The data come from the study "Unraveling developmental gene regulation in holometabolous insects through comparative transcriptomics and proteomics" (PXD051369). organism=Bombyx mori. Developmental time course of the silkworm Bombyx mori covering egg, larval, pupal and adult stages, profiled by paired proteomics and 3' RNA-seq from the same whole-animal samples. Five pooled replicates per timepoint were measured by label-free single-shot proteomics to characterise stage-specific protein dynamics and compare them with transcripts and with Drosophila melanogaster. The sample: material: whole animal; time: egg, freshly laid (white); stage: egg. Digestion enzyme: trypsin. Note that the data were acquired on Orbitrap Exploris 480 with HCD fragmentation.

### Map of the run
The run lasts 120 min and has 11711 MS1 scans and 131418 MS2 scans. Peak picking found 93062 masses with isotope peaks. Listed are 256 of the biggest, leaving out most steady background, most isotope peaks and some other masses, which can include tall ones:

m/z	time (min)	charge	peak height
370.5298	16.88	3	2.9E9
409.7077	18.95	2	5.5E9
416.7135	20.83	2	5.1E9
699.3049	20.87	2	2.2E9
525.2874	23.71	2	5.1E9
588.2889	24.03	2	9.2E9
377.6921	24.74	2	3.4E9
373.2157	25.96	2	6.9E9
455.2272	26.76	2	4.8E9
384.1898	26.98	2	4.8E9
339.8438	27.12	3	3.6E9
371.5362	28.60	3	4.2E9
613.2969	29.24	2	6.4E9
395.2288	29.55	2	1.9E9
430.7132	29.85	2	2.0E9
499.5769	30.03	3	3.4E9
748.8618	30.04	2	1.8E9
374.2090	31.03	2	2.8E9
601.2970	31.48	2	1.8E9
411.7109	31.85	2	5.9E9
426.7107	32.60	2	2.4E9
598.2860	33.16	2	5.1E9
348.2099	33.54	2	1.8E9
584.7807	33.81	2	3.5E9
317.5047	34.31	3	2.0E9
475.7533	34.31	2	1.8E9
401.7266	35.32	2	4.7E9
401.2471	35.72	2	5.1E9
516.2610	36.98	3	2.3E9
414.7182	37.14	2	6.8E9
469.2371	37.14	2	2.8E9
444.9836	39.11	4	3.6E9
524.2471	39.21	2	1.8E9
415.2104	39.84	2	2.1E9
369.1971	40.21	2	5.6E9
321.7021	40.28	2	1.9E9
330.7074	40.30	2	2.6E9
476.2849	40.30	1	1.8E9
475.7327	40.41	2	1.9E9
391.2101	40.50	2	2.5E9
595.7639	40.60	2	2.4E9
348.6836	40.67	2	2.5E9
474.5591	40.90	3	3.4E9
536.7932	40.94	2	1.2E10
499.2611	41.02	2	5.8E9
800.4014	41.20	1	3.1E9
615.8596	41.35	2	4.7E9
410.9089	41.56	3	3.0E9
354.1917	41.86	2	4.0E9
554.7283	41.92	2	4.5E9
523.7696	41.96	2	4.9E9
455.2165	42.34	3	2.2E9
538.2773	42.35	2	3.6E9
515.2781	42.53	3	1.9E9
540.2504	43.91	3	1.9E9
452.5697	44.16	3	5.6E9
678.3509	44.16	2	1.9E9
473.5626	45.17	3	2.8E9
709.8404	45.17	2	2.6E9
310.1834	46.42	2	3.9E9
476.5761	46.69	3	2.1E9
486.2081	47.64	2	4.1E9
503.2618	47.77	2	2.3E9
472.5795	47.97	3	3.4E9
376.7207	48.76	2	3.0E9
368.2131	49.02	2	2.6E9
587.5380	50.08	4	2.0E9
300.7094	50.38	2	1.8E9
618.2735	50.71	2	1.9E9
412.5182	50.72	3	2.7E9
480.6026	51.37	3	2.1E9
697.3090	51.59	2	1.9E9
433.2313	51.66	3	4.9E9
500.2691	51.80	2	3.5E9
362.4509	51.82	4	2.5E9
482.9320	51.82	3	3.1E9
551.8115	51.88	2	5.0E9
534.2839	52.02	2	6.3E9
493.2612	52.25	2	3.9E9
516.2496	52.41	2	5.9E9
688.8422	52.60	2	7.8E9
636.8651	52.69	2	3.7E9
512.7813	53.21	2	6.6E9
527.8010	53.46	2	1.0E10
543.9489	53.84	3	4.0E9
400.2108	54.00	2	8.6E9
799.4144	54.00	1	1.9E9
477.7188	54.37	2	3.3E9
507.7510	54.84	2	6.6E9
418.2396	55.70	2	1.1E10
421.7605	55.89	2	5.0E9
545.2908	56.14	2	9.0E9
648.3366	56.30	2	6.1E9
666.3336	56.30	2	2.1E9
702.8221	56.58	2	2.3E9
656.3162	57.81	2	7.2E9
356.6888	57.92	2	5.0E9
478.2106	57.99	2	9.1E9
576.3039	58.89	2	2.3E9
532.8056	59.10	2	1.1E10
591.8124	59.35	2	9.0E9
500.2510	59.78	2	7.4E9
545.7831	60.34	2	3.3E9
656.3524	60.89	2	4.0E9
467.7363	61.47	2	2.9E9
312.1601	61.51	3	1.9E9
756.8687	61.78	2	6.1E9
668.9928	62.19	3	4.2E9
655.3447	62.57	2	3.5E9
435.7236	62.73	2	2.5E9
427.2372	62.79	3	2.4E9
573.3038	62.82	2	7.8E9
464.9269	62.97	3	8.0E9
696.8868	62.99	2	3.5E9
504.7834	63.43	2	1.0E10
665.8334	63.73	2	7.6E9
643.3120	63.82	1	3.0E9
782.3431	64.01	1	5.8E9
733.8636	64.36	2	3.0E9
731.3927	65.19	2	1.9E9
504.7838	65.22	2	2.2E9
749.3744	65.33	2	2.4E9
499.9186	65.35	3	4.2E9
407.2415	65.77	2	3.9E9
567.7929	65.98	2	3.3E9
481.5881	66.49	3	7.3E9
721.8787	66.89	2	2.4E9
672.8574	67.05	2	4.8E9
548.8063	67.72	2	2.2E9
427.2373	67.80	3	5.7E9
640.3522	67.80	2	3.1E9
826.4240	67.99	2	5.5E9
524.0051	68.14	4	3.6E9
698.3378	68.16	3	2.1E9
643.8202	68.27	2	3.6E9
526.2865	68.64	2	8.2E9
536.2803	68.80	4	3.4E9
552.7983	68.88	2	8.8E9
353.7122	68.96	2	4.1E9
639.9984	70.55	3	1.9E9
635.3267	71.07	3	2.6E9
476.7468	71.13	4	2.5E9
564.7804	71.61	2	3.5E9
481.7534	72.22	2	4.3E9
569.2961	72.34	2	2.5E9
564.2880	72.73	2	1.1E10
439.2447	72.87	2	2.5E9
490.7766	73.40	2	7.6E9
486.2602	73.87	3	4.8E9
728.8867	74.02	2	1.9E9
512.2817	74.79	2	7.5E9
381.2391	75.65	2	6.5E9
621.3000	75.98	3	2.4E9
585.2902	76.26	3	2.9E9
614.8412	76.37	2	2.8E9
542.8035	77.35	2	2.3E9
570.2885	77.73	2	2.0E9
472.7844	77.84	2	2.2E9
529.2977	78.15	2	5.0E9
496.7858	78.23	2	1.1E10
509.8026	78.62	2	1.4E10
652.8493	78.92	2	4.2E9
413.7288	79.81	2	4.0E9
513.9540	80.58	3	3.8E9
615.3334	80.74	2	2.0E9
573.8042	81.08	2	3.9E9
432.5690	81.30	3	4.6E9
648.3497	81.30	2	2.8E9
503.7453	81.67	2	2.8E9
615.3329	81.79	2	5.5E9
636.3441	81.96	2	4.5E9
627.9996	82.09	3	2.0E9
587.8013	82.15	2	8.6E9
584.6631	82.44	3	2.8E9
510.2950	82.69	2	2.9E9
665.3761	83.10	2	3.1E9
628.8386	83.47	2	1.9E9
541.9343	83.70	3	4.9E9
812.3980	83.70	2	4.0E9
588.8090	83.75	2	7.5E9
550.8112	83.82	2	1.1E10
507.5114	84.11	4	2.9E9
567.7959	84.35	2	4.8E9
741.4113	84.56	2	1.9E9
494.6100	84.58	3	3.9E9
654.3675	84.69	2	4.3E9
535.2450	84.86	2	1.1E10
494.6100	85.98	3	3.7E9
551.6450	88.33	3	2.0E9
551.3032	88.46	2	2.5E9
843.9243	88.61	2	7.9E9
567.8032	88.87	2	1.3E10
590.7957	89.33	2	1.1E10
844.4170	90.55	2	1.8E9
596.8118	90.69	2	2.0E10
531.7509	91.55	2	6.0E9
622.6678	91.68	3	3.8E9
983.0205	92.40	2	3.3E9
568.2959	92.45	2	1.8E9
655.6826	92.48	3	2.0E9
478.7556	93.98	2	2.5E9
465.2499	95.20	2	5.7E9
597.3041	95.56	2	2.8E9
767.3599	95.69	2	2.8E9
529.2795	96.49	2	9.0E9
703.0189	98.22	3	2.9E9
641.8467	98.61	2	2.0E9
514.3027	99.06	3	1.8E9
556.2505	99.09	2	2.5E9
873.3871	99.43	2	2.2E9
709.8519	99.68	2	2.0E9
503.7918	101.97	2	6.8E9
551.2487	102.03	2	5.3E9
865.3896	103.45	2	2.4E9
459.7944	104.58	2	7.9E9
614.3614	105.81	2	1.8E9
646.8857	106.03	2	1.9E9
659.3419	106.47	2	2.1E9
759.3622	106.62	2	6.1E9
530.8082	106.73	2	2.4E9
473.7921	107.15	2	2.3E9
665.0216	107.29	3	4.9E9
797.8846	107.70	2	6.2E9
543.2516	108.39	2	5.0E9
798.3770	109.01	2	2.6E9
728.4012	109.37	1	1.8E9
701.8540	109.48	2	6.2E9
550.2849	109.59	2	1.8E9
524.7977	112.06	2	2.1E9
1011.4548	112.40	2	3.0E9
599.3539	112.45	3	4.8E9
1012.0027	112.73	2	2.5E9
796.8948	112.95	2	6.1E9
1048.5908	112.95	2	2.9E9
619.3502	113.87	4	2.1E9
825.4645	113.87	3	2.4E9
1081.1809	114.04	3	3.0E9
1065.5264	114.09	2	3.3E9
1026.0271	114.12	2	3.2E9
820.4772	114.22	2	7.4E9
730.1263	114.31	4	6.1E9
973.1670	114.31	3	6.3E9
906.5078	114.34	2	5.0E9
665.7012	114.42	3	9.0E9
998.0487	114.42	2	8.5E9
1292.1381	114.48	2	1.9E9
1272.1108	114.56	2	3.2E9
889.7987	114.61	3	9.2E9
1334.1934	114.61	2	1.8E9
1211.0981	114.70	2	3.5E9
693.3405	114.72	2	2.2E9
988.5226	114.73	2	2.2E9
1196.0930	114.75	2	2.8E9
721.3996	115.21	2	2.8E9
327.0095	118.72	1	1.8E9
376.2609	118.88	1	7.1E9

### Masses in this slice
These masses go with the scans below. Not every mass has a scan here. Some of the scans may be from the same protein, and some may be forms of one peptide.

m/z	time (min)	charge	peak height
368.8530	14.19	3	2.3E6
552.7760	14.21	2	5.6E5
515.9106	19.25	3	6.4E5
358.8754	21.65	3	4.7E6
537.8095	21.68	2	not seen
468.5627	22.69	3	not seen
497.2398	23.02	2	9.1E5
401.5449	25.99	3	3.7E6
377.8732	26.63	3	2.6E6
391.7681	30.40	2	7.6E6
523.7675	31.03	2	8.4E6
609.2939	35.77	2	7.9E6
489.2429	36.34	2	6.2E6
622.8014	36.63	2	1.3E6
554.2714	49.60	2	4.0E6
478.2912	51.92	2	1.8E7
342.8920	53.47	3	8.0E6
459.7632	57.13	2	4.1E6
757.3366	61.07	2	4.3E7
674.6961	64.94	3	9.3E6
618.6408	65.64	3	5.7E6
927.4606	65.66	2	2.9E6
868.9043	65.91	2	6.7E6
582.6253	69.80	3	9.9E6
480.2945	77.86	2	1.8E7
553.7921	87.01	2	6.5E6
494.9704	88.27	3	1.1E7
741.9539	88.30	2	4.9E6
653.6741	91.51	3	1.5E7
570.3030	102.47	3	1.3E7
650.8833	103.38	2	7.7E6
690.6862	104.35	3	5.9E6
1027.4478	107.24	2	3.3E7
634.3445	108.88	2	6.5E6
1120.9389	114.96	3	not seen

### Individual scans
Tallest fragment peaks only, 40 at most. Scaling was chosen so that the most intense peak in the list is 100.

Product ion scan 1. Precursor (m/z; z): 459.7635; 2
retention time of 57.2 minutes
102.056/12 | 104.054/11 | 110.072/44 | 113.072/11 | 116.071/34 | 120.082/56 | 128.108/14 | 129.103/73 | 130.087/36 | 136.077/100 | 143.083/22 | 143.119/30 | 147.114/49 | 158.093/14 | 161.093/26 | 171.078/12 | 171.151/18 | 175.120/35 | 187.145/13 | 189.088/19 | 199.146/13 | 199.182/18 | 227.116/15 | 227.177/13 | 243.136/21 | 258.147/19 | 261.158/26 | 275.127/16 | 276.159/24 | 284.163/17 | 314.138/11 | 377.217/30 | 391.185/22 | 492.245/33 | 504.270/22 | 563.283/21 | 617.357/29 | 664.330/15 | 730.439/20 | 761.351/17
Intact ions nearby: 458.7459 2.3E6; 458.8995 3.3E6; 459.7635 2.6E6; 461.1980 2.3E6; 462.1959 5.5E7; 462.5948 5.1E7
Sequences that fit:
- STLLIDEK, 99%
Protein: Myosin heavy chain, non-muscle (A0A8R2QZ55)
Ion assignments:
* 102.056 = immonium E
* 129.103 = y1-18
* 130.087 = y1-17
* 147.114 = y1
* 161.093 = a2
* 171.078 = b2-18
* 189.088 = b2
* 258.147 = y2-18
* 276.159 = y2
* 284.163 = b3-18
* 391.185 = y3
* 504.270 = y4
* 617.357 = y5
* 730.439 = y6

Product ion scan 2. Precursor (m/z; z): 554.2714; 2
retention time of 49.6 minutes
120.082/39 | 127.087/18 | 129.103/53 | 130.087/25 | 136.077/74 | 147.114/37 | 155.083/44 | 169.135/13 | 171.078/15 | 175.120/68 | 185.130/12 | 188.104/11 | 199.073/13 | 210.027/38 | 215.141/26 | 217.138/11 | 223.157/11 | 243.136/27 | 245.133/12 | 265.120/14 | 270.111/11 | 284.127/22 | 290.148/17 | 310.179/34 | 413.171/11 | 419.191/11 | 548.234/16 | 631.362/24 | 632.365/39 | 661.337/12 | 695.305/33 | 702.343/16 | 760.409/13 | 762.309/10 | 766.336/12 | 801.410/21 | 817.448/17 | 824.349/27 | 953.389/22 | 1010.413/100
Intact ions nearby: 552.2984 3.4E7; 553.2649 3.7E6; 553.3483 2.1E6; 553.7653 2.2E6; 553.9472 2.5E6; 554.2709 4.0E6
Sequences that fit:
- LEVNM[Oxidation]QAMR, 75%
- LEVNMQAM[Oxidation]R, 10%
Same sequence; the site is what is uncertain.
Protein: Myosin heavy chain, non-muscle (A0A8R2QZ55)
Ion assignments (first sequence):
* 175.120 = y1
* 215.141 = a2
* 243.136 = b2
* 766.336 = y6

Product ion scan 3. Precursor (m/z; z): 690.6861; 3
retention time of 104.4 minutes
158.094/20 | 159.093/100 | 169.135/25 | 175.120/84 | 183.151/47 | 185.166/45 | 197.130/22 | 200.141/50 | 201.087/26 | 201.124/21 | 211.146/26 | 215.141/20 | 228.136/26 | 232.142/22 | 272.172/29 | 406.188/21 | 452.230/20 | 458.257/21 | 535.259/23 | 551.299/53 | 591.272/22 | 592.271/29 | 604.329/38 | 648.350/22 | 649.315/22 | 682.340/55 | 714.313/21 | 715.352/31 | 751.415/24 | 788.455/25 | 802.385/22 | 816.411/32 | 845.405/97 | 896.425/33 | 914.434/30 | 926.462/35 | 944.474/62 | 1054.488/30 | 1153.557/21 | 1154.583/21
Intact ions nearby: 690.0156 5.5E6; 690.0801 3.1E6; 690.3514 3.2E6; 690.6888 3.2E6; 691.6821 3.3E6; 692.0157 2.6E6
Sequences that fit:
- IEYDHPVEAVQ[Deamidated]AIAMLNR, 50%
Protein: RRM domain-containing protein (A0A8R1WGM9), if the peptide is right
Ion assignments:
* 158.094 = y1-17
* 175.120 = y1
* 215.141 = a2
* 604.329 = y5
* 788.455 = y7
* 1054.488 = b9
* 1153.557 = b10

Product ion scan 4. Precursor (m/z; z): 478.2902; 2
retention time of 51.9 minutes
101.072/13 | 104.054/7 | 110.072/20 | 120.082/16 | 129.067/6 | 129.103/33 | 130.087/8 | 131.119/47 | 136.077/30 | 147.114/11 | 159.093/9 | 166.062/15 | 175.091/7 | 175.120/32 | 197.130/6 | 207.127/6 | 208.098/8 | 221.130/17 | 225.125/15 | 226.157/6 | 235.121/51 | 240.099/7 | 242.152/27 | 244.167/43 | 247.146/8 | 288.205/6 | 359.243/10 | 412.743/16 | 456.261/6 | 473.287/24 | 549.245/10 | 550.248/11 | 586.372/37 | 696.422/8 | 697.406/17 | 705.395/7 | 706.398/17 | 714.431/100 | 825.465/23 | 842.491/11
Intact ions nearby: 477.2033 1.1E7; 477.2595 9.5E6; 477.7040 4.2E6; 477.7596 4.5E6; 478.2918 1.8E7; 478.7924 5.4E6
Sequences that fit:
- LQQLNAIR, 99%
Protein: Myosin heavy chain, non-muscle (A0A8R2QZ55)
Ion assignments:
* 101.072 = immonium Q
* 175.120 = y1
* 225.125 = b2-17
* 242.152 = b2
* 288.205 = y2
* 359.243 = y3
* 456.261 = y4-17
* 473.287 = y4
* 586.372 = y5
* 697.406 = y6-17
* 714.431 = y6
* 825.465 = y7-17
* 842.491 = y7

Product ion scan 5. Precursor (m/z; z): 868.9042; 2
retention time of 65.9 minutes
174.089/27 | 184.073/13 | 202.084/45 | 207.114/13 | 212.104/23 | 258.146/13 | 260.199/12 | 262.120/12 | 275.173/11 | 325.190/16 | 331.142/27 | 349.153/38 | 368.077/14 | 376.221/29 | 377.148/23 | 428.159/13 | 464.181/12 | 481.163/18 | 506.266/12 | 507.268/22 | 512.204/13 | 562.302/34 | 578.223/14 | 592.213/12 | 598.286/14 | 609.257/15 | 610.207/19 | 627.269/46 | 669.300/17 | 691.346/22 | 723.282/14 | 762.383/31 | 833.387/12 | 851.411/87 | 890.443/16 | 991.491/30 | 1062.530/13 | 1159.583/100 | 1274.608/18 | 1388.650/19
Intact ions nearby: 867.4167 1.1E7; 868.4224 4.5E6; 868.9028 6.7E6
Sequences that fit:
- NSFNDPATQAEWTQK, 99%
Protein: Myosin heavy chain, non-muscle (A0A8R2QZ55)
Ion assignments:
* 174.089 = a2
* 184.073 = b2-18
* 202.084 = b2
* 258.146 = y2-17
* 262.120 = int(FN)
* 275.173 = y2
* 331.142 = b3-18
* 349.153 = b3
* 376.221 = y3
* 377.148 = int(FND)
* 464.181 = int(SFND)
* 562.302 = y4
* 578.223 = b5
* 598.286 = int(PATQAE)
* 691.346 = y5
* 762.383 = y6
* 890.443 = y7
* 991.491 = y8
* 1062.530 = y9
* 1159.583 = y10
* 1274.608 = y11
* 1388.650 = y12

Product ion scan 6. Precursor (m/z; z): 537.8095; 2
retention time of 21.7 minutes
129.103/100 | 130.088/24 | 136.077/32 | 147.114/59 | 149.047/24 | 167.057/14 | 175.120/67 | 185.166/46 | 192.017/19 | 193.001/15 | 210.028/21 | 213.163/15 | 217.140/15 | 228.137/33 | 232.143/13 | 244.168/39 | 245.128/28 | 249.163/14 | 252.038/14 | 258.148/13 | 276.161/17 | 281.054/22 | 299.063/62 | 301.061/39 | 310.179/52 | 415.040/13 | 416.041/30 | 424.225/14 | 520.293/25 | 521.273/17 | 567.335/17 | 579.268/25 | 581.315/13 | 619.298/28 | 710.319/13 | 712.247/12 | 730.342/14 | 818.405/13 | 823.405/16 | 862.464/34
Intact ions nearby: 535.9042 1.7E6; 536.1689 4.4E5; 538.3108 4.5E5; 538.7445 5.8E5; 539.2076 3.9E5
Sequences that fit:
- LVSAHSVHPK, 90%
Protein: Myosin heavy chain, non-muscle (A0A8R2QZ55)
Ion assignments:
* 129.103 = y1-18
* 130.088 = y1-17
* 147.114 = y1
* 185.166 = a2
* 213.163 = b2
* 244.168 = y2
* 258.148 = int(VSA)
* 567.335 = y5
* 862.464 = y8

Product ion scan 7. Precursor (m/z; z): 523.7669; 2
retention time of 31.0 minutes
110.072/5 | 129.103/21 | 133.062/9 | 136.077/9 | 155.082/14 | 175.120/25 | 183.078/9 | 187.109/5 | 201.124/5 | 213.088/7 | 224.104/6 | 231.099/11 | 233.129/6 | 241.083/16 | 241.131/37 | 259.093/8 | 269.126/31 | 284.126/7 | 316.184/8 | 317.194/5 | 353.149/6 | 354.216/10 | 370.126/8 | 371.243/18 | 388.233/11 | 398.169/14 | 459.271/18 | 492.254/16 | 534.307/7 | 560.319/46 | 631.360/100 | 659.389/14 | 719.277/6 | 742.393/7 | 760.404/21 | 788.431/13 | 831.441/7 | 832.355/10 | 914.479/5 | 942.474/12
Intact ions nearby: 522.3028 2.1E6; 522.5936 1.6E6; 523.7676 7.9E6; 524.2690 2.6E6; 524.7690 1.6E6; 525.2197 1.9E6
Sequences that fit:
- EEEVTAAAAR, 90%
Protein: Myosin heavy chain, non-muscle (A0A8R2QZ55)
Ion assignments:
* 175.120 = y1
* 231.099 = a2
* 241.083 = b2-18
* 259.093 = b2
* 317.194 = y3
* 370.126 = b3-18
* 388.233 = y4
* 459.271 = y5
* 560.319 = y6
* 659.389 = y7
* 788.431 = y8

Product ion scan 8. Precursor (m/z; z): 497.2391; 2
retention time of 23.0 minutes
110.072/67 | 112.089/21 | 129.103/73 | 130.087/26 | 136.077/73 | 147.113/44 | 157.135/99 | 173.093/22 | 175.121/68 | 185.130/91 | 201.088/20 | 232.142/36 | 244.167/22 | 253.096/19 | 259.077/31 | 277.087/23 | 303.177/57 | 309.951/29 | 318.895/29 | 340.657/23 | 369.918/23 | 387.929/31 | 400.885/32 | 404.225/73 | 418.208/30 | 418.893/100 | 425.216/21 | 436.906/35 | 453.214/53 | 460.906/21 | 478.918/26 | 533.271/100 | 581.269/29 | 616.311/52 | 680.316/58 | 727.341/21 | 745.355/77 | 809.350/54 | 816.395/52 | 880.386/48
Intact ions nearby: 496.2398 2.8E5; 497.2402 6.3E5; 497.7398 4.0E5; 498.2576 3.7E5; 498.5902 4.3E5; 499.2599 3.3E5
Sequences that fit:
- LAEM[Oxidation]ETAGR, 99%
Protein: Myosin heavy chain, non-muscle (A0A8R2QZ55)
Ion assignments:
* 112.089 = immonium R-17
* 157.135 = a2
* 175.121 = y1
* 185.130 = b2
* 232.142 = y2
* 303.177 = y3
* 340.657 = y6^2+
* 404.225 = y4
* 533.271 = y5
* 616.311 = y6-64
* 680.316 = y6
* 745.355 = y7-64
* 809.350 = y7
* 880.386 = y8

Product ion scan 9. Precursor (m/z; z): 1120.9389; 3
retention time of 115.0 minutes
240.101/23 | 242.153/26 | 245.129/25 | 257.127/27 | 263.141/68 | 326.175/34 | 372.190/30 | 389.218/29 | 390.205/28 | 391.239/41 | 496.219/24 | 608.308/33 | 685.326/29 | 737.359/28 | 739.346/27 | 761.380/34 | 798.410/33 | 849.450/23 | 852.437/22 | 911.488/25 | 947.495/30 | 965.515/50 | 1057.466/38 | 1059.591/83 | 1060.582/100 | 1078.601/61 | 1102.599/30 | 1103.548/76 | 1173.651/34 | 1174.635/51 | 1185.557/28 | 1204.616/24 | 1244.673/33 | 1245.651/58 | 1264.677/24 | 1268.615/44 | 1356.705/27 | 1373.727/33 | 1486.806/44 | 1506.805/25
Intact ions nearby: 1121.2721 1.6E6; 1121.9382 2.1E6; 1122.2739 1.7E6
Sequences that fit:
- GSGAGPSPQLIIGELEQQLLQANPILEAFGNAK, 90%
Protein: Myosin heavy chain, non-muscle (A0A8R2QZ55)
Ion assignments:
* 372.190 = y4-17
* 389.218 = y4
* 496.219 = b7-18
* 739.346 = b9
* 849.450 = y8
* 852.437 = b10
* 947.495 = b11-18
* 965.515 = b11
* 1059.591 = y10
* 1060.582 = b12-18
* 1078.601 = b12
* 1173.651 = y11
* 1244.673 = y12
* 1264.677 = b14
* 1506.805 = b16

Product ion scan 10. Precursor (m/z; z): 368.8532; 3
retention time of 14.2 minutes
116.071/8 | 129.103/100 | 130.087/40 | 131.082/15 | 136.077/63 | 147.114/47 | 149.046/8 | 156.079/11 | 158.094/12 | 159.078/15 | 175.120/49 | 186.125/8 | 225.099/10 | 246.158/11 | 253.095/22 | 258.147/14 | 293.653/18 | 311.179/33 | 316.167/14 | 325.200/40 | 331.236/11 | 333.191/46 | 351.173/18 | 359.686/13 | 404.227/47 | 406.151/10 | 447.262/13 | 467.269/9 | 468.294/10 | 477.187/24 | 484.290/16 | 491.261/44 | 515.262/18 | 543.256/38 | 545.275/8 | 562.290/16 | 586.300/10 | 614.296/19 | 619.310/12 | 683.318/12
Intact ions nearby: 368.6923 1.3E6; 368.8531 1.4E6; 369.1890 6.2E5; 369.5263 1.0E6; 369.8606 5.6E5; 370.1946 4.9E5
Sequences that fit:
- AGREEASASAR, 99%
Protein: Myosin heavy chain, non-muscle (A0A8R2QZ55)
Ion assignments:
* 158.094 = y1-17
* 175.120 = y1
* 246.158 = y2
* 316.167 = y3-17
* 333.191 = y3
* 404.227 = y4
* 491.261 = y5
* 515.262 = a5
* 543.256 = b5
* 545.275 = y6-17
* 586.300 = a6
* 614.296 = b6
* 683.318 = b7-18

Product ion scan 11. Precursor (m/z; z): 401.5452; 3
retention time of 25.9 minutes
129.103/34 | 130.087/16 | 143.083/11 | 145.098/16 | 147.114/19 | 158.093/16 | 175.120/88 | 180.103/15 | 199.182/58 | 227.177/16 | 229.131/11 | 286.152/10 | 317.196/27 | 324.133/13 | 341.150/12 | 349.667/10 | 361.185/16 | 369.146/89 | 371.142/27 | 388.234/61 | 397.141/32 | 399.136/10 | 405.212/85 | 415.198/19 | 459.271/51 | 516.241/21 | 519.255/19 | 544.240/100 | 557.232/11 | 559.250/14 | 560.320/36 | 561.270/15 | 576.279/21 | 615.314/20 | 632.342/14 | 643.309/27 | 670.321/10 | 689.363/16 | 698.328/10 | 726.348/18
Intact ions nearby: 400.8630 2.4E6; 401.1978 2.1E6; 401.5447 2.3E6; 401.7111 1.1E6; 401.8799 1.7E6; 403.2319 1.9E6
Against scan 7, this peptide measures about 156.09 Da heavier. The peaks in common include scan 7's y1, y3, y4, y5 and y6. Shifted by that mass: that scan's b2 to 415.198 (b3 here).
Sequences that fit:
- REEEVTAAAAR, 99%
Protein: Myosin heavy chain, non-muscle (A0A8R2QZ55)
Ion assignments:
* 143.083 = int(AA)
* 158.093 = y1-17
* 175.120 = y1
* 229.131 = y2-17
* 286.152 = b2
* 317.196 = y3
* 388.234 = y4
* 415.198 = b3
* 459.271 = y5
* 516.241 = a4
* 544.240 = b4
* 560.320 = y6
* 615.314 = a5
* 643.309 = b5
* 726.348 = b6-18

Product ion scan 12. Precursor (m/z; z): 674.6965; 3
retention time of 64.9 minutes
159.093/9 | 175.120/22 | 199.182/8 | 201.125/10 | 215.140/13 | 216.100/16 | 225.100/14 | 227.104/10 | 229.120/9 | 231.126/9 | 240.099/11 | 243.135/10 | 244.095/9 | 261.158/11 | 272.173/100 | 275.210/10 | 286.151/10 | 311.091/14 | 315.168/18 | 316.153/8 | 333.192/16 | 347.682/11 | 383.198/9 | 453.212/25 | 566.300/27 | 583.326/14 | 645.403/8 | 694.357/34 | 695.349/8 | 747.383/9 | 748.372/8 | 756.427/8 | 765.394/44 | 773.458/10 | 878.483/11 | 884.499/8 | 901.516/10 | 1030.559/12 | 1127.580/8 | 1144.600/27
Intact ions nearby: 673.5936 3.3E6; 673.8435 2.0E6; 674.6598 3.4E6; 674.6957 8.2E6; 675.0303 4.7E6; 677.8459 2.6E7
Sequences that fit:
- HSLDLQALNEQQEQLKK, 99%
Protein: Myosin heavy chain, non-muscle (A0A8R2QZ55)
Ion assignments:
* 201.125 = int(SL)
* 216.100 = int(NE-28)
* 225.100 = b2
* 229.120 = int(LD)
* 244.095 = int(NE)
* 275.210 = y2
* 316.153 = int(SLD)
* 347.682 = b6^2+
* 383.198 = b7^2+
* 453.212 = b4
* 566.300 = b5
* 645.403 = y5
* 694.357 = b6
* 747.383 = b7-18
* 748.372 = b7-17
* 756.427 = y6-17
* 765.394 = b7
* 773.458 = y6
* 878.483 = b8
* 901.516 = y7
* 1030.559 = y8
* 1127.580 = y9-17
* 1144.600 = y9

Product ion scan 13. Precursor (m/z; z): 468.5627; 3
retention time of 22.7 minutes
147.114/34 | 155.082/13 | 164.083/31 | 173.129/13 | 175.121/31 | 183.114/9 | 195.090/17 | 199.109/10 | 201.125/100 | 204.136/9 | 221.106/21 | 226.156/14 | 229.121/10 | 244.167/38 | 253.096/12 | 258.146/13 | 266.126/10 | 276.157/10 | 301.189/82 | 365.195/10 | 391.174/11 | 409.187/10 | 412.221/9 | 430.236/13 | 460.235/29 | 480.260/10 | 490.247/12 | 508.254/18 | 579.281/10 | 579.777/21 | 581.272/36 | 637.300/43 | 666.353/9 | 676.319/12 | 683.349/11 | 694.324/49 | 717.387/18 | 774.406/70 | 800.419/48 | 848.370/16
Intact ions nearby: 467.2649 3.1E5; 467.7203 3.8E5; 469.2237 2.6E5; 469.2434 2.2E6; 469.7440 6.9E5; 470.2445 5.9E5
Sequences that fit:
- DLQAKEEQGEEK, 90%
Protein: Myosin heavy chain, non-muscle (A0A8R2QZ55)
Ion assignments:
* 147.114 = y1
* 201.125 = a2
* 229.121 = b2
* 258.146 = y2-18
* 276.157 = y2
* 579.281 = y10-18^2+
* 579.777 = y10-17^2+
* 848.370 = y7

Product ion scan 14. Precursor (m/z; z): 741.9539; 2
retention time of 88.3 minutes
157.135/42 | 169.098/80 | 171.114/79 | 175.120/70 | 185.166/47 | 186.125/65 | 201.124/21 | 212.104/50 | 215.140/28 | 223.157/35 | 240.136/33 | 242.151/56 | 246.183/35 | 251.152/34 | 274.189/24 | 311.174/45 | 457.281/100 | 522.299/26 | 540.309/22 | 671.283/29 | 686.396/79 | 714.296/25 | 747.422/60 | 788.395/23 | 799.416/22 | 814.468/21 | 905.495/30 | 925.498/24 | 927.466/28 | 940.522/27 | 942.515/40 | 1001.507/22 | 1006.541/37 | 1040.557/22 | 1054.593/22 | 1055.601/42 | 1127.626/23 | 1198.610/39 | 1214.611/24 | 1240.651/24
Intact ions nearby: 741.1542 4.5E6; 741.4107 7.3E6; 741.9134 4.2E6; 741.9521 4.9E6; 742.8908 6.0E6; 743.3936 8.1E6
Sequences that fit:
- KAQLEELQIALVK, 90%
Protein: Myosin heavy chain, non-muscle (A0A8R2QZ55)
Ion assignments:
* 246.183 = y2
* 311.174 = b3-17
* 457.281 = y8^2+
* 940.522 = b8

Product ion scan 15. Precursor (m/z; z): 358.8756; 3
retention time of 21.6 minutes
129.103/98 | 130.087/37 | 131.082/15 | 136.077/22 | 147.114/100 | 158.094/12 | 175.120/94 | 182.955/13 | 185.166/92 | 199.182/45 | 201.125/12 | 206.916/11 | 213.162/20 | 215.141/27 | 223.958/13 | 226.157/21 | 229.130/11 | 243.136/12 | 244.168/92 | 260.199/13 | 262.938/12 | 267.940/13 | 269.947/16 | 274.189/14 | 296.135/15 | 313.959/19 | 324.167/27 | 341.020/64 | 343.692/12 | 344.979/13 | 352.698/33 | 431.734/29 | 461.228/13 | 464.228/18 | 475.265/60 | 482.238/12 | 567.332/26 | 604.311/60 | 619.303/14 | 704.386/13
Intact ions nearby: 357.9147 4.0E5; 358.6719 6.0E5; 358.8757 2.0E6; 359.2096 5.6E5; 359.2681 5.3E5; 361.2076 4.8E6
Same neutral mass as scan 6, in a different charge state and at about the same time. Shared peaks include scan 6's b2, y1, y2 and y5.
Sequences that fit:
- LVSAHSVHPK, 98%
Protein: Myosin heavy chain, non-muscle (A0A8R2QZ55)
Ion assignments:
* 129.103 = y1-18
* 130.087 = y1-17
* 147.114 = y1
* 185.166 = a2
* 213.162 = b2
* 226.157 = y2-18
* 244.168 = y2
* 296.135 = int(SAH)
* 324.167 = int(HSV)
* 343.692 = y6-18^2+
* 352.698 = y6^2+
* 431.734 = y8^2+
* 461.228 = int(HSVH)
* 567.332 = y5
* 704.386 = y6

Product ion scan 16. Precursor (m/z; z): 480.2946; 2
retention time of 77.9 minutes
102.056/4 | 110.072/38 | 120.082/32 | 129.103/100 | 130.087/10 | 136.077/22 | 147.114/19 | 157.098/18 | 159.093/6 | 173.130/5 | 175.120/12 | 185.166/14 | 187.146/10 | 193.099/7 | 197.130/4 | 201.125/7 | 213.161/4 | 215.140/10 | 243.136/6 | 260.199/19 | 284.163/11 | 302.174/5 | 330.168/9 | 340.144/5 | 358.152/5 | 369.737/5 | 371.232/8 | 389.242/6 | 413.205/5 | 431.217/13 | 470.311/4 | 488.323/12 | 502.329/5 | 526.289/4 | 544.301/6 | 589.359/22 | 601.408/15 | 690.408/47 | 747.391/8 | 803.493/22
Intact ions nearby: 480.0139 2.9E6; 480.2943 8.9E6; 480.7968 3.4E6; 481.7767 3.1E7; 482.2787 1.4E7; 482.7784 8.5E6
Sequences that fit:
- GVITSLELK, 99%
Protein: Myosin heavy chain, non-muscle (A0A8R2QZ55)
Ion assignments:
* 102.056 = immonium E
* 129.103 = a2
* 130.087 = y1-17
* 147.114 = y1
* 157.098 = b2
* 173.130 = int(SL-28)
* 185.166 = int(VI-28)
* 187.146 = int(IT-28)
* 197.130 = int(IT-18)
* 201.125 = int(SL)
* 213.161 = int(VI)
* 215.140 = int(IT)
* 243.136 = int(LE)
* 260.199 = y2
* 284.163 = int(ITS-18)
* 302.174 = int(ITS)
* 330.168 = int(SLE)
* 371.232 = b4
* 389.242 = y3
* 431.217 = int(TSLE)
* 502.329 = y4
* 589.359 = y5
* 690.408 = y6
* 803.493 = y7

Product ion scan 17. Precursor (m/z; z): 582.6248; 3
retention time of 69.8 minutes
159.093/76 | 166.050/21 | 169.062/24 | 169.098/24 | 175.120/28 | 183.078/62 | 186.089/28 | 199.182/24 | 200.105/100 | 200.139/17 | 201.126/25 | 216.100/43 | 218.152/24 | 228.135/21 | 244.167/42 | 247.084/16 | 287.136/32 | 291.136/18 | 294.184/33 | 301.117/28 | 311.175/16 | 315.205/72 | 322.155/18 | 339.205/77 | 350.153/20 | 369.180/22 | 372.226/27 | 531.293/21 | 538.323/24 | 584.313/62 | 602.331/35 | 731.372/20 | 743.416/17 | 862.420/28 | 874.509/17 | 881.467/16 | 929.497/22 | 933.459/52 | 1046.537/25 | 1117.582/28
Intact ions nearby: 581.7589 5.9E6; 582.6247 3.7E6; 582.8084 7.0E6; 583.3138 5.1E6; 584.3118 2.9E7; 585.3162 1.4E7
Sequences that fit:
- ANDLSQALAEEEEKAK, 90%
Protein: Myosin heavy chain, non-muscle (A0A8R2QZ55)
Ion assignments:
* 169.062 = b2-17
* 186.089 = b2
* 200.139 = y2-18
* 201.126 = y2-17
* 218.152 = y2
* 287.136 = int(SQA)
* 301.117 = b3
* 862.420 = y7
* 933.459 = y8
* 1046.537 = y9
* 1117.582 = y10

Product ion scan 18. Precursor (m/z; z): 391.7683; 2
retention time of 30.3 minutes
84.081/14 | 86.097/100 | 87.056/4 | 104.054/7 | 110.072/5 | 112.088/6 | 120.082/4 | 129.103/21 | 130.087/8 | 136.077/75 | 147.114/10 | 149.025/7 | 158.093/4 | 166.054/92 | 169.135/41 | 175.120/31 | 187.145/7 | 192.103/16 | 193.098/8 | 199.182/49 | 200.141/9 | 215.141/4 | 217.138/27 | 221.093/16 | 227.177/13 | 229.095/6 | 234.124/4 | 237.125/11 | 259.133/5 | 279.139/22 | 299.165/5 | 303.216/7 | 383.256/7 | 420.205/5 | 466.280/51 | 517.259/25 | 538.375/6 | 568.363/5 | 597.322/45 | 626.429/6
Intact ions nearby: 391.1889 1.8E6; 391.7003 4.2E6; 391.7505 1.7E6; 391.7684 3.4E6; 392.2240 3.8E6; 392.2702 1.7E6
Sequences that fit: none found

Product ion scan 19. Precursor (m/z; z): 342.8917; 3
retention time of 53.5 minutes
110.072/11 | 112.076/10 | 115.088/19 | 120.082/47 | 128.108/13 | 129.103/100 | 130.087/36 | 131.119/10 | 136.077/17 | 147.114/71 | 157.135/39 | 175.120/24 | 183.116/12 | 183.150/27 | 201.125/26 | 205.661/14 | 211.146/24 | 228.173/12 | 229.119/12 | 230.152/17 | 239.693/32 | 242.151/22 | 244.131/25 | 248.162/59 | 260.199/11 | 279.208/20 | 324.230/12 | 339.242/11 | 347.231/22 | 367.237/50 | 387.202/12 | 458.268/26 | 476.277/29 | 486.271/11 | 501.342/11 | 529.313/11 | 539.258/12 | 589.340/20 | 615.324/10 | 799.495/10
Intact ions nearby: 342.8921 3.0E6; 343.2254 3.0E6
Sequences that fit:
- VKPLLEVTK, 99%
Protein: Myosin heavy chain, non-muscle (A0A8R2QZ55)
Ion assignments:
* 129.103 = y1-18
* 130.087 = y1-17
* 147.114 = y1
* 211.146 = b2-17
* 228.173 = b2
* 230.152 = y2-18
* 248.162 = y2
* 324.230 = int(PLL)
* 339.242 = int(KPL)
* 347.231 = y3
* 458.268 = y4-18
* 476.277 = y4
* 799.495 = y7

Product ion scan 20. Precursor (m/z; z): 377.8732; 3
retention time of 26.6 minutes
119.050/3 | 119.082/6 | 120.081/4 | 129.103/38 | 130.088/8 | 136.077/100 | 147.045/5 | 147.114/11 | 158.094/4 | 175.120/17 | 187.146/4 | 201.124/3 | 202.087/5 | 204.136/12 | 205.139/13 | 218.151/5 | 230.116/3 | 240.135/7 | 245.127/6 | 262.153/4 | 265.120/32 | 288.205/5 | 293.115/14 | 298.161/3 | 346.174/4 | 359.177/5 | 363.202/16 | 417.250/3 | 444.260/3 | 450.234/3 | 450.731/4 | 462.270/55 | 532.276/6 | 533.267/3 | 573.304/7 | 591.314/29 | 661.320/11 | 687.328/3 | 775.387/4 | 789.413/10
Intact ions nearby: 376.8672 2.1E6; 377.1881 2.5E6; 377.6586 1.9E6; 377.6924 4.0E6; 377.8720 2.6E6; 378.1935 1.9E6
Sequences that fit:
- LTQKEDELR, 90%
Protein: Myosin heavy chain, non-muscle (A0A8R2QZ55)
Ion assignments:
* 158.094 = y1-17
* 175.120 = y1
* 187.146 = a2
* 288.205 = y2
* 417.250 = y3
* 450.234 = y7-18^2+
* 450.731 = y7-17^2+
* 532.276 = y4
* 661.320 = y5
* 789.413 = y6

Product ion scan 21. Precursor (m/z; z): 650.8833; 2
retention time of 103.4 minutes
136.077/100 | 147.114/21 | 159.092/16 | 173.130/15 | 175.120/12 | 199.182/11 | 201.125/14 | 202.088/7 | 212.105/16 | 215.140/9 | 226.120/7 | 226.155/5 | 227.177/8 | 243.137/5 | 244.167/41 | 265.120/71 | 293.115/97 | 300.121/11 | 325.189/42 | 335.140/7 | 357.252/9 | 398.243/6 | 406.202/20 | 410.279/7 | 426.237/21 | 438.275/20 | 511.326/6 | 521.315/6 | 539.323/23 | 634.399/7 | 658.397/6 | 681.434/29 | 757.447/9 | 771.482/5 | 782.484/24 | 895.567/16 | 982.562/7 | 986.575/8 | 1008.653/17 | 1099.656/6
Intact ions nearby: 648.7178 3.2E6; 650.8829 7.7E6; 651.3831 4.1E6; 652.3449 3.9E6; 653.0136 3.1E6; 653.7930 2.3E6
Sequences that fit:
- YELLTPNIIPK, 99%
Protein: Myosin heavy chain, non-muscle (A0A8R2QZ55)
Ion assignments:
* 136.077 = immonium Y
* 147.114 = y1
* 199.182 = int(LL-28)
* 212.105 = int(PN)
* 215.140 = int(LT)
* 226.155 = y2-18
* 227.177 = int(LL)
* 243.137 = int(EL)
* 244.167 = y2
* 265.120 = a2
* 293.115 = b2
* 325.189 = int(PNI)
* 357.252 = y3
* 406.202 = b3
* 426.237 = int(LTPN)
* 438.275 = int(PNII)
* 681.434 = y6
* 782.484 = y7
* 895.567 = y8
* 1008.653 = y9

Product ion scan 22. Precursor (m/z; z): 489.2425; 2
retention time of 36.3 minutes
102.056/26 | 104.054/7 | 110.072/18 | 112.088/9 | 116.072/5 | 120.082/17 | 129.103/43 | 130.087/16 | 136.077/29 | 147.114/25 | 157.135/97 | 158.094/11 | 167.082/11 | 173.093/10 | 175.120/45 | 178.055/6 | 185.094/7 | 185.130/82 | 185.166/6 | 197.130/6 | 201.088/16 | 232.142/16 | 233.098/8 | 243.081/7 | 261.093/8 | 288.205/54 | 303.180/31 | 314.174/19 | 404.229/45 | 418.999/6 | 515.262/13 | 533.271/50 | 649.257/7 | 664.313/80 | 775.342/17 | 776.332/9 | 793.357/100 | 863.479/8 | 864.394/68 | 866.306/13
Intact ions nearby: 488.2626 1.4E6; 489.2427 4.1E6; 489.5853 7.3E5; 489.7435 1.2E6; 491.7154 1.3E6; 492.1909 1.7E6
Relative to scan 8, this peptide measures about 15.99 Da lighter. The peaks in common include scan 8's b2, y1, y2, y3, y4 and y5. Shifted by that mass: scan 8's y6 to 664.313, y7 to 793.357, y8 to 864.394.
Sequences that fit:
- LAEMETAGR, 99%
Protein: Myosin heavy chain, non-muscle (A0A8R2QZ55)
Ion assignments:
* 102.056 = immonium E
* 104.054 = immonium M
* 112.088 = immonium R-17
* 157.135 = a2
* 158.094 = y1-17
* 173.093 = int(TA)
* 175.120 = y1
* 185.130 = b2
* 201.088 = int(AE)
* 232.142 = y2
* 233.098 = int(EM-28)
* 243.081 = int(EM-18)
* 261.093 = int(EM)
* 303.180 = y3
* 314.174 = b3
* 404.229 = y4
* 515.262 = y5-18
* 533.271 = y5
* 664.313 = y6
* 775.342 = y7-18
* 776.332 = y7-17
* 793.357 = y7
* 864.394 = y8

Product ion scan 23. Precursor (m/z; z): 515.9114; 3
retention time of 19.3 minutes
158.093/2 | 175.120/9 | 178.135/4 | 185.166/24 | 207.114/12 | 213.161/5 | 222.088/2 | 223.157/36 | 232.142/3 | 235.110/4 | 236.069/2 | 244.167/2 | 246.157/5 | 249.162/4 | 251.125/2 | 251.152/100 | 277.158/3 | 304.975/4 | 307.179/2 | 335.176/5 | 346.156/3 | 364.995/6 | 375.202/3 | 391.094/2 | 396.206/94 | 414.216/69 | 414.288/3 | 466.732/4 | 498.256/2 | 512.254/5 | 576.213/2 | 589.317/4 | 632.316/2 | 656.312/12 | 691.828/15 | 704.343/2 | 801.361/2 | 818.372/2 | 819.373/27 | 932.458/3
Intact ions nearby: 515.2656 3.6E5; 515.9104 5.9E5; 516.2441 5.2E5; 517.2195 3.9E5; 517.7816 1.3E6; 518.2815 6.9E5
Sequences that fit:
- YAAERDQAEHEAR, 90%
Protein: Myosin heavy chain, non-muscle (A0A8R2QZ55)
Ion assignments:
* 158.093 = y1-17
* 175.120 = y1
* 207.114 = a2
* 235.110 = b2
* 246.157 = y2
* 375.202 = y3
* 512.254 = y4
* 656.312 = y11^2+
* 691.828 = y12^2+

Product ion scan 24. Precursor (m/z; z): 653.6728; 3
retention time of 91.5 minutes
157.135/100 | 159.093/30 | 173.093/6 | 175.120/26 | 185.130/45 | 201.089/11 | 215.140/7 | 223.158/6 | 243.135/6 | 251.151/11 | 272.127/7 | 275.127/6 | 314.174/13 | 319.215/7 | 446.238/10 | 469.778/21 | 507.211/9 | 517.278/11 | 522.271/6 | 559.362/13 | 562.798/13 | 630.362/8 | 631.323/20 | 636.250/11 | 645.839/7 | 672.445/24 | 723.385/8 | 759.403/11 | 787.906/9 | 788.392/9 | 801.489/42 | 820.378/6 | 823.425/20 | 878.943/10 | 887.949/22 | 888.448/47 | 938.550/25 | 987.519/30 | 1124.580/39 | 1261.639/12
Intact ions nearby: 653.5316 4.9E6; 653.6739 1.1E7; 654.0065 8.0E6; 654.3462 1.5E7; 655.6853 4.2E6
Sequences that fit:
- ALEAEALHHVEELAAAER, 99%
Protein: Myosin heavy chain, non-muscle (A0A8R2QZ55)
Ion assignments:
* 157.135 = a2
* 173.093 = int(EA-28)
* 175.120 = y1
* 185.130 = b2
* 201.089 = int(EA)
* 215.140 = int(LE-28)
* 223.158 = int(LH-28)
* 243.135 = int(LE)
* 251.151 = int(LH)
* 272.127 = int(AEA)
* 275.127 = int(HH)
* 314.174 = b3
* 446.238 = y4
* 517.278 = y5
* 562.798 = y10^2+
* 630.362 = y6
* 631.323 = y11^2+
* 723.385 = y13^2+
* 759.403 = y7
* 787.906 = y14^2+
* 823.425 = y15^2+
* 878.943 = y16-18^2+
* 887.949 = y16^2+
* 888.448 = y8
* 987.519 = y9
* 1124.580 = y10
* 1261.639 = y11

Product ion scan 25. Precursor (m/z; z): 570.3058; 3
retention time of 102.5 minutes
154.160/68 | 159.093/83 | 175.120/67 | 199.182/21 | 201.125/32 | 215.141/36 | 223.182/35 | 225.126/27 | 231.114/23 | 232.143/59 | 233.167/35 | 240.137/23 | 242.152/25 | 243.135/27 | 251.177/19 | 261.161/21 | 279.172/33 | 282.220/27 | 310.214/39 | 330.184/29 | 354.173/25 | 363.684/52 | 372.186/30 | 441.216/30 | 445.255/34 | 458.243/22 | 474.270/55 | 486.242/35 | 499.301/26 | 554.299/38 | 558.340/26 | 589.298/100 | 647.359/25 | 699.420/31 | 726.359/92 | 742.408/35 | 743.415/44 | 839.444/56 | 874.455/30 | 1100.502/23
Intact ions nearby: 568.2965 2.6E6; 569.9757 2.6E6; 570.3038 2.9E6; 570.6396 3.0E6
Sequences that fit:
- KQELEELLHDLEGR, 90%
Protein: Myosin heavy chain, non-muscle (A0A8R2QZ55)
Ion assignments:
* 175.120 = y1
* 232.143 = y2
* 240.137 = b2-17
* 363.684 = y6^2+
* 474.270 = y4
* 589.298 = y5
* 726.359 = y6
* 839.444 = y7

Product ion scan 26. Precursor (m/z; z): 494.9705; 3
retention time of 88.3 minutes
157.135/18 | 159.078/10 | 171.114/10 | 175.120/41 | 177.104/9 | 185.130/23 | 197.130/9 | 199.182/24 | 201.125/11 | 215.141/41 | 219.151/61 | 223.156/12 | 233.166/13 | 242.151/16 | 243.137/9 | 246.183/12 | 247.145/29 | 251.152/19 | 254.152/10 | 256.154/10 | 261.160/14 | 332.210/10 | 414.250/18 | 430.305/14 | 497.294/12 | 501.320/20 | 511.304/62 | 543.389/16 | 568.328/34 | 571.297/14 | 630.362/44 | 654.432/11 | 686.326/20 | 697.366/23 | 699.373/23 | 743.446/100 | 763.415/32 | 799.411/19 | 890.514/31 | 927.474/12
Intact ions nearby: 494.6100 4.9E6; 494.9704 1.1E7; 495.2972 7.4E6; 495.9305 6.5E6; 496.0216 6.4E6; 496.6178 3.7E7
Sequences that fit:
- KAQLEELQIALVK, 90%
Protein: Myosin heavy chain, non-muscle (A0A8R2QZ55)
Ion assignments:
* 246.183 = y2
* 430.305 = y4
* 543.389 = y5
* 699.373 = b6

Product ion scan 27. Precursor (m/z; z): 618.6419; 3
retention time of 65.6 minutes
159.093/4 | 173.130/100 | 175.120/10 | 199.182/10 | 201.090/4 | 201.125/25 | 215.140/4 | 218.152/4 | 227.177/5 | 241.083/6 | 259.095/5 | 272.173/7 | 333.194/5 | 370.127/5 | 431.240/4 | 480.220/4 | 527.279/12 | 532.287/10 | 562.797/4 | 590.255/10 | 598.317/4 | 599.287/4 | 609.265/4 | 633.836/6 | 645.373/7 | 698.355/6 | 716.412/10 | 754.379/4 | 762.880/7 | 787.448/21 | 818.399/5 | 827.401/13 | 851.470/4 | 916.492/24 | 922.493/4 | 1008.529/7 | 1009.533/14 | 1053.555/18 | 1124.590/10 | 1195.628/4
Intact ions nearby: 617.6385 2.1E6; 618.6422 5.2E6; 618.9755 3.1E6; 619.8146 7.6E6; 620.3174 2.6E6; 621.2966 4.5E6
Sequences that fit:
- SLEEEAAAHEAALTQQR, 99%
Protein: Myosin heavy chain, non-muscle (A0A8R2QZ55)
Ion assignments:
* 173.130 = a2
* 175.120 = y1
* 201.090 = int(EA)
* 201.125 = b2
* 215.140 = int(LT)
* 241.083 = int(EE-18)
* 259.095 = int(EE)
* 431.240 = y3
* 527.279 = y9^2+
* 532.287 = y4
* 562.797 = y10^2+
* 598.317 = y11^2+
* 633.836 = y12^2+
* 645.373 = y5
* 698.355 = y13^2+
* 716.412 = y6
* 762.880 = y14^2+
* 787.448 = y7
* 818.399 = y15-18^2+
* 827.401 = y15^2+
* 916.492 = y8
* 1053.555 = y9
* 1124.590 = y10
* 1195.628 = y11

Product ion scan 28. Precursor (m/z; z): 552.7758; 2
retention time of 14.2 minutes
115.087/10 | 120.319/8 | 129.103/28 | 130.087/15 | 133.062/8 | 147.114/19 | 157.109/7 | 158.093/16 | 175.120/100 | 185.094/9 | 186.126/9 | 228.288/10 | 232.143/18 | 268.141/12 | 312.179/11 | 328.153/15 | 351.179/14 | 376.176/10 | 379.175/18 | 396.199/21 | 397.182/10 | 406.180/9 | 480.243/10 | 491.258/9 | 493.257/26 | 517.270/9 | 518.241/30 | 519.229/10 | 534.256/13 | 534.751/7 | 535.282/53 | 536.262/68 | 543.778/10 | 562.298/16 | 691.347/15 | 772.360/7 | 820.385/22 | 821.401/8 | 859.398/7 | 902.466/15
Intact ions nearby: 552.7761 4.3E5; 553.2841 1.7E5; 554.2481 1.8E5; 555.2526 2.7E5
Sequences that fit:
- AGREEASASAR, 99%
Protein: Myosin heavy chain, non-muscle (A0A8R2QZ55)
Ion assignments:
* 157.109 = y1-18
* 158.093 = y1-17
* 175.120 = y1
* 268.141 = b3-17
* 396.199 = b4-18
* 397.182 = b4-17
* 491.258 = y5
* 543.778 = precursor-18^2+
* 562.298 = y6
* 691.347 = y7
* 772.360 = b8
* 820.385 = y8
* 859.398 = b9

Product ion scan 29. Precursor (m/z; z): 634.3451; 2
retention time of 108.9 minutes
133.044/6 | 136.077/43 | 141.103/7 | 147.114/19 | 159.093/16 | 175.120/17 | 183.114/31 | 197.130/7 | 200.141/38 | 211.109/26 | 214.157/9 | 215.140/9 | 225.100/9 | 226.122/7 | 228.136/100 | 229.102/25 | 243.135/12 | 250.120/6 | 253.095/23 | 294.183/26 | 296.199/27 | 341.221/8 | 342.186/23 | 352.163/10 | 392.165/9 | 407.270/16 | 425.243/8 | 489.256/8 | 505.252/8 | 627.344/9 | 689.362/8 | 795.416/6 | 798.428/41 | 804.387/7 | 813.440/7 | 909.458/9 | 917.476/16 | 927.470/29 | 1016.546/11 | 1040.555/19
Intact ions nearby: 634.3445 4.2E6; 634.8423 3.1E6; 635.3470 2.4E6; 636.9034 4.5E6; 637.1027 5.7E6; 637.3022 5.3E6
Sequences that fit:
- LNIEYPMIFK, 99%
Protein: Ubiquitin fusion degradation protein 1 homolog (A0A8R2AJ23)
Ion assignments:
* 136.077 = immonium Y
* 147.114 = y1
* 200.141 = a2
* 211.109 = b2-17
* 215.140 = int(IE-28)
* 228.136 = b2
* 229.102 = int(PM)
* 243.135 = int(IE)
* 294.183 = y2
* 341.221 = b3
* 342.186 = int(PMI)
* 392.165 = int(YPM)
* 407.270 = y3
* 489.256 = int(PMIF)
* 505.252 = int(YPMI)
* 798.428 = y6
* 909.458 = y7-18
* 927.470 = y7
* 1040.555 = y8

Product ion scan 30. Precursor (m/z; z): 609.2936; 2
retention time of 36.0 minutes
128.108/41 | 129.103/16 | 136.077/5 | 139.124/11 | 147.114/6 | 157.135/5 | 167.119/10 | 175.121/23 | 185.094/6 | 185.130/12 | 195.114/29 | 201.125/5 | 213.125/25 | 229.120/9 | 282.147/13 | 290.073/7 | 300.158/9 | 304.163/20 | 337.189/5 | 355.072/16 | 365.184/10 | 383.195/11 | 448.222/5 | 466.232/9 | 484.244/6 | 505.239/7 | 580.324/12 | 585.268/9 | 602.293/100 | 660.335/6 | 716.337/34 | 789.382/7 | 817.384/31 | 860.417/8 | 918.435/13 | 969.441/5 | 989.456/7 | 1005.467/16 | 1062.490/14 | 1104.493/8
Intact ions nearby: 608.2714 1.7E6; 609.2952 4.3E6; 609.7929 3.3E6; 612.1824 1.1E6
Sequences that fit:
- LDEAEEEVQR, 90%
Protein: Myosin heavy chain, non-muscle (A0A8R2QZ55)
Ion assignments:
* 175.121 = y1
* 201.125 = a2
* 229.120 = b2
* 660.335 = y5
* 789.382 = y6
* 860.417 = y7
* 989.456 = y8
* 1104.493 = y9

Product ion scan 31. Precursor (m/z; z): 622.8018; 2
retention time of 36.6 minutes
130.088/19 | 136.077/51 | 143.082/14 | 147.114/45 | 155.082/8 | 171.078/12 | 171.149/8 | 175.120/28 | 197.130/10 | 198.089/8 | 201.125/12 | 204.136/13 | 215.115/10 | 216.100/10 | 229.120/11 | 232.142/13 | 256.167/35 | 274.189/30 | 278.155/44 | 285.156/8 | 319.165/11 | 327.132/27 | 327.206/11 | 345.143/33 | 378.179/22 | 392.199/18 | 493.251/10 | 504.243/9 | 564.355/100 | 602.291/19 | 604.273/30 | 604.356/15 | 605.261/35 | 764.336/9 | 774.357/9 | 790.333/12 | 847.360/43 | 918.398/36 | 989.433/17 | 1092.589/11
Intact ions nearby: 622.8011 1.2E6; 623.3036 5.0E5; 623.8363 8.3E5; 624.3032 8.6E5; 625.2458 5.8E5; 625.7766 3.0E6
Sequences that fit:
- AALAAGGGGDDDVR, 99%
Protein: E3 ubiquitin-protein ligase (A0A8R2QTE2)
Ion assignments:
* 143.082 = b2
* 175.120 = y1
* 256.167 = b3
* 274.189 = y2
* 327.206 = b4
* 504.243 = y4
* 790.333 = y8
* 847.360 = y9
* 918.398 = y10
* 989.433 = y11

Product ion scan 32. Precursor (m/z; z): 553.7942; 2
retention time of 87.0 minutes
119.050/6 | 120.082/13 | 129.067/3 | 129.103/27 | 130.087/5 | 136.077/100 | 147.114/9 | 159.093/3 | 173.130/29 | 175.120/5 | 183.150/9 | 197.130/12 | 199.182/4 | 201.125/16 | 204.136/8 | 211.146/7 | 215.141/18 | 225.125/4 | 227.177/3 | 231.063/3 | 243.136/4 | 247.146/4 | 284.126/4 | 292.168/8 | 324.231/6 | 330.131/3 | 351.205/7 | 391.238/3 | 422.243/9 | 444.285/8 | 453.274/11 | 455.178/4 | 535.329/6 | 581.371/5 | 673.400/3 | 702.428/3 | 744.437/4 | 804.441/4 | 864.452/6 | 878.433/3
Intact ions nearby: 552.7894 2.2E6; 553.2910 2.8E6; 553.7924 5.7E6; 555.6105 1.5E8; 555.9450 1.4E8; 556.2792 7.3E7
Sequences that fit:
- EIDDVIAFGK, 99%
Protein: Single domain-containing protein (A0A8R1WIM6)
Ion assignments:
* 120.082 = immonium F
* 129.103 = y1-18
* 130.087 = y1-17
* 147.114 = y1
* 204.136 = y2
* 215.141 = a2
* 225.125 = b2-18
* 243.136 = b2
* 330.131 = int(DDV)
* 351.205 = y3
* 422.243 = y4
* 455.178 = b4-18
* 535.329 = y5
* 864.452 = y8

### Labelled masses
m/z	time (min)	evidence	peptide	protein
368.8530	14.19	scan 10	AGREEASASAR	Myosin heavy chain, non-muscle (A0A8R2QZ55)
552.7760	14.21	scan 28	AGREEASASAR	Myosin heavy chain, non-muscle (A0A8R2QZ55)
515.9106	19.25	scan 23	YAAERDQAEHEAR	Myosin heavy chain, non-muscle (A0A8R2QZ55)
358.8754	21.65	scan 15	LVSAHSVHPK	Myosin heavy chain, non-muscle (A0A8R2QZ55)
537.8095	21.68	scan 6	LVSAHSVHPK	Myosin heavy chain, non-muscle (A0A8R2QZ55)
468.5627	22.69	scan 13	DLQAKEEQGEEK	Myosin heavy chain, non-muscle (A0A8R2QZ55)
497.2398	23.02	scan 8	LAEM[Oxidation]ETAGR	Myosin heavy chain, non-muscle (A0A8R2QZ55)
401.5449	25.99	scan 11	REEEVTAAAAR	Myosin heavy chain, non-muscle (A0A8R2QZ55)
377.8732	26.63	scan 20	LTQKEDELR	Myosin heavy chain, non-muscle (A0A8R2QZ55)
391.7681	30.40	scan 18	unlabelled	-
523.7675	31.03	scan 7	EEEVTAAAAR	Myosin heavy chain, non-muscle (A0A8R2QZ55)
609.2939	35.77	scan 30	LDEAEEEVQR	Myosin heavy chain, non-muscle (A0A8R2QZ55)
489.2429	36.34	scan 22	LAEMETAGR	Myosin heavy chain, non-muscle (A0A8R2QZ55)
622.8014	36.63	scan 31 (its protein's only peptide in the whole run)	AALAAGGGGDDDVR	E3 ubiquitin-protein ligase (A0A8R2QTE2) (rests on one peptide)
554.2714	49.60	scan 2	LEVNM[Oxidation]QAMR (site uncertain)	Myosin heavy chain, non-muscle (A0A8R2QZ55)
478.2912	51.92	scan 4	LQQLNAIR	Myosin heavy chain, non-muscle (A0A8R2QZ55)
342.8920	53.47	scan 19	VKPLLEVTK	Myosin heavy chain, non-muscle (A0A8R2QZ55)
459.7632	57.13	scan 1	STLLIDEK	Myosin heavy chain, non-muscle (A0A8R2QZ55)
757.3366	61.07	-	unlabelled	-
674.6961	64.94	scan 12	HSLDLQALNEQQEQLKK	Myosin heavy chain, non-muscle (A0A8R2QZ55)
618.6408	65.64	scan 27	SLEEEAAAHEAALTQQR	Myosin heavy chain, non-muscle (A0A8R2QZ55)
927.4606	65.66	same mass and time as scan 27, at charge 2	SLEEEAAAHEAALTQQR	Myosin heavy chain, non-muscle (A0A8R2QZ55)
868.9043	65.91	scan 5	NSFNDPATQAEWTQK	Myosin heavy chain, non-muscle (A0A8R2QZ55)
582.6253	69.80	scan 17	ANDLSQALAEEEEKAK	Myosin heavy chain, non-muscle (A0A8R2QZ55)
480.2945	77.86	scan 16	GVITSLELK	Myosin heavy chain, non-muscle (A0A8R2QZ55)
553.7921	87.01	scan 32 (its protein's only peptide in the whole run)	EIDDVIAFGK	Single domain-containing protein (A0A8R1WIM6) (rests on one peptide)
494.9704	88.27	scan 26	KAQLEELQIALVK	Myosin heavy chain, non-muscle (A0A8R2QZ55)
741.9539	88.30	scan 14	KAQLEELQIALVK	Myosin heavy chain, non-muscle (A0A8R2QZ55)
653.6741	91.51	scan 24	ALEAEALHHVEELAAAER	Myosin heavy chain, non-muscle (A0A8R2QZ55)
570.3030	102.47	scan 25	KQELEELLHDLEGR	Myosin heavy chain, non-muscle (A0A8R2QZ55)
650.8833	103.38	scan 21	YELLTPNIIPK	Myosin heavy chain, non-muscle (A0A8R2QZ55)
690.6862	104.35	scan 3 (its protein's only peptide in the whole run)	IEYDHPVEAVQ[Deamidated]AIAMLNR (uncertain)	RRM domain-containing protein (A0A8R1WGM9), if the peptide is right (rests on one peptide)
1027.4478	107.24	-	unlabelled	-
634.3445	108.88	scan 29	LNIEYPMIFK	Ubiquitin fusion degradation protein 1 homolog (A0A8R2AJ23)
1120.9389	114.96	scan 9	GSGAGPSPQLIIGELEQQLLQANPILEAFGNAK	Myosin heavy chain, non-muscle (A0A8R2QZ55)

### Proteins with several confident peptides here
- Scans 1, 2, 4, 5, 6, 7, 8, 9, 10, 11, 12, 13, 14, 15, 16, 17, 19, 20, 21, 22, 23, 24, 25, 26, 27, 28 and 30: 23 peptides of Myosin heavy chain, non-muscle (A0A8R2QZ55). These scans cover residues 19-33, 205-237, 555-564, 725-735, 807-814, 838-846, 851-859, 914-927, 1005-1020, 1072-1095, 1179-1195, 1198-1214, 1464-1476, 1562-1570, 1576-1587, 1663-1673, 1681-1698, 1721-1728, 1798-1806, 1811-1819 and 1883-1892 of its 1970 residues.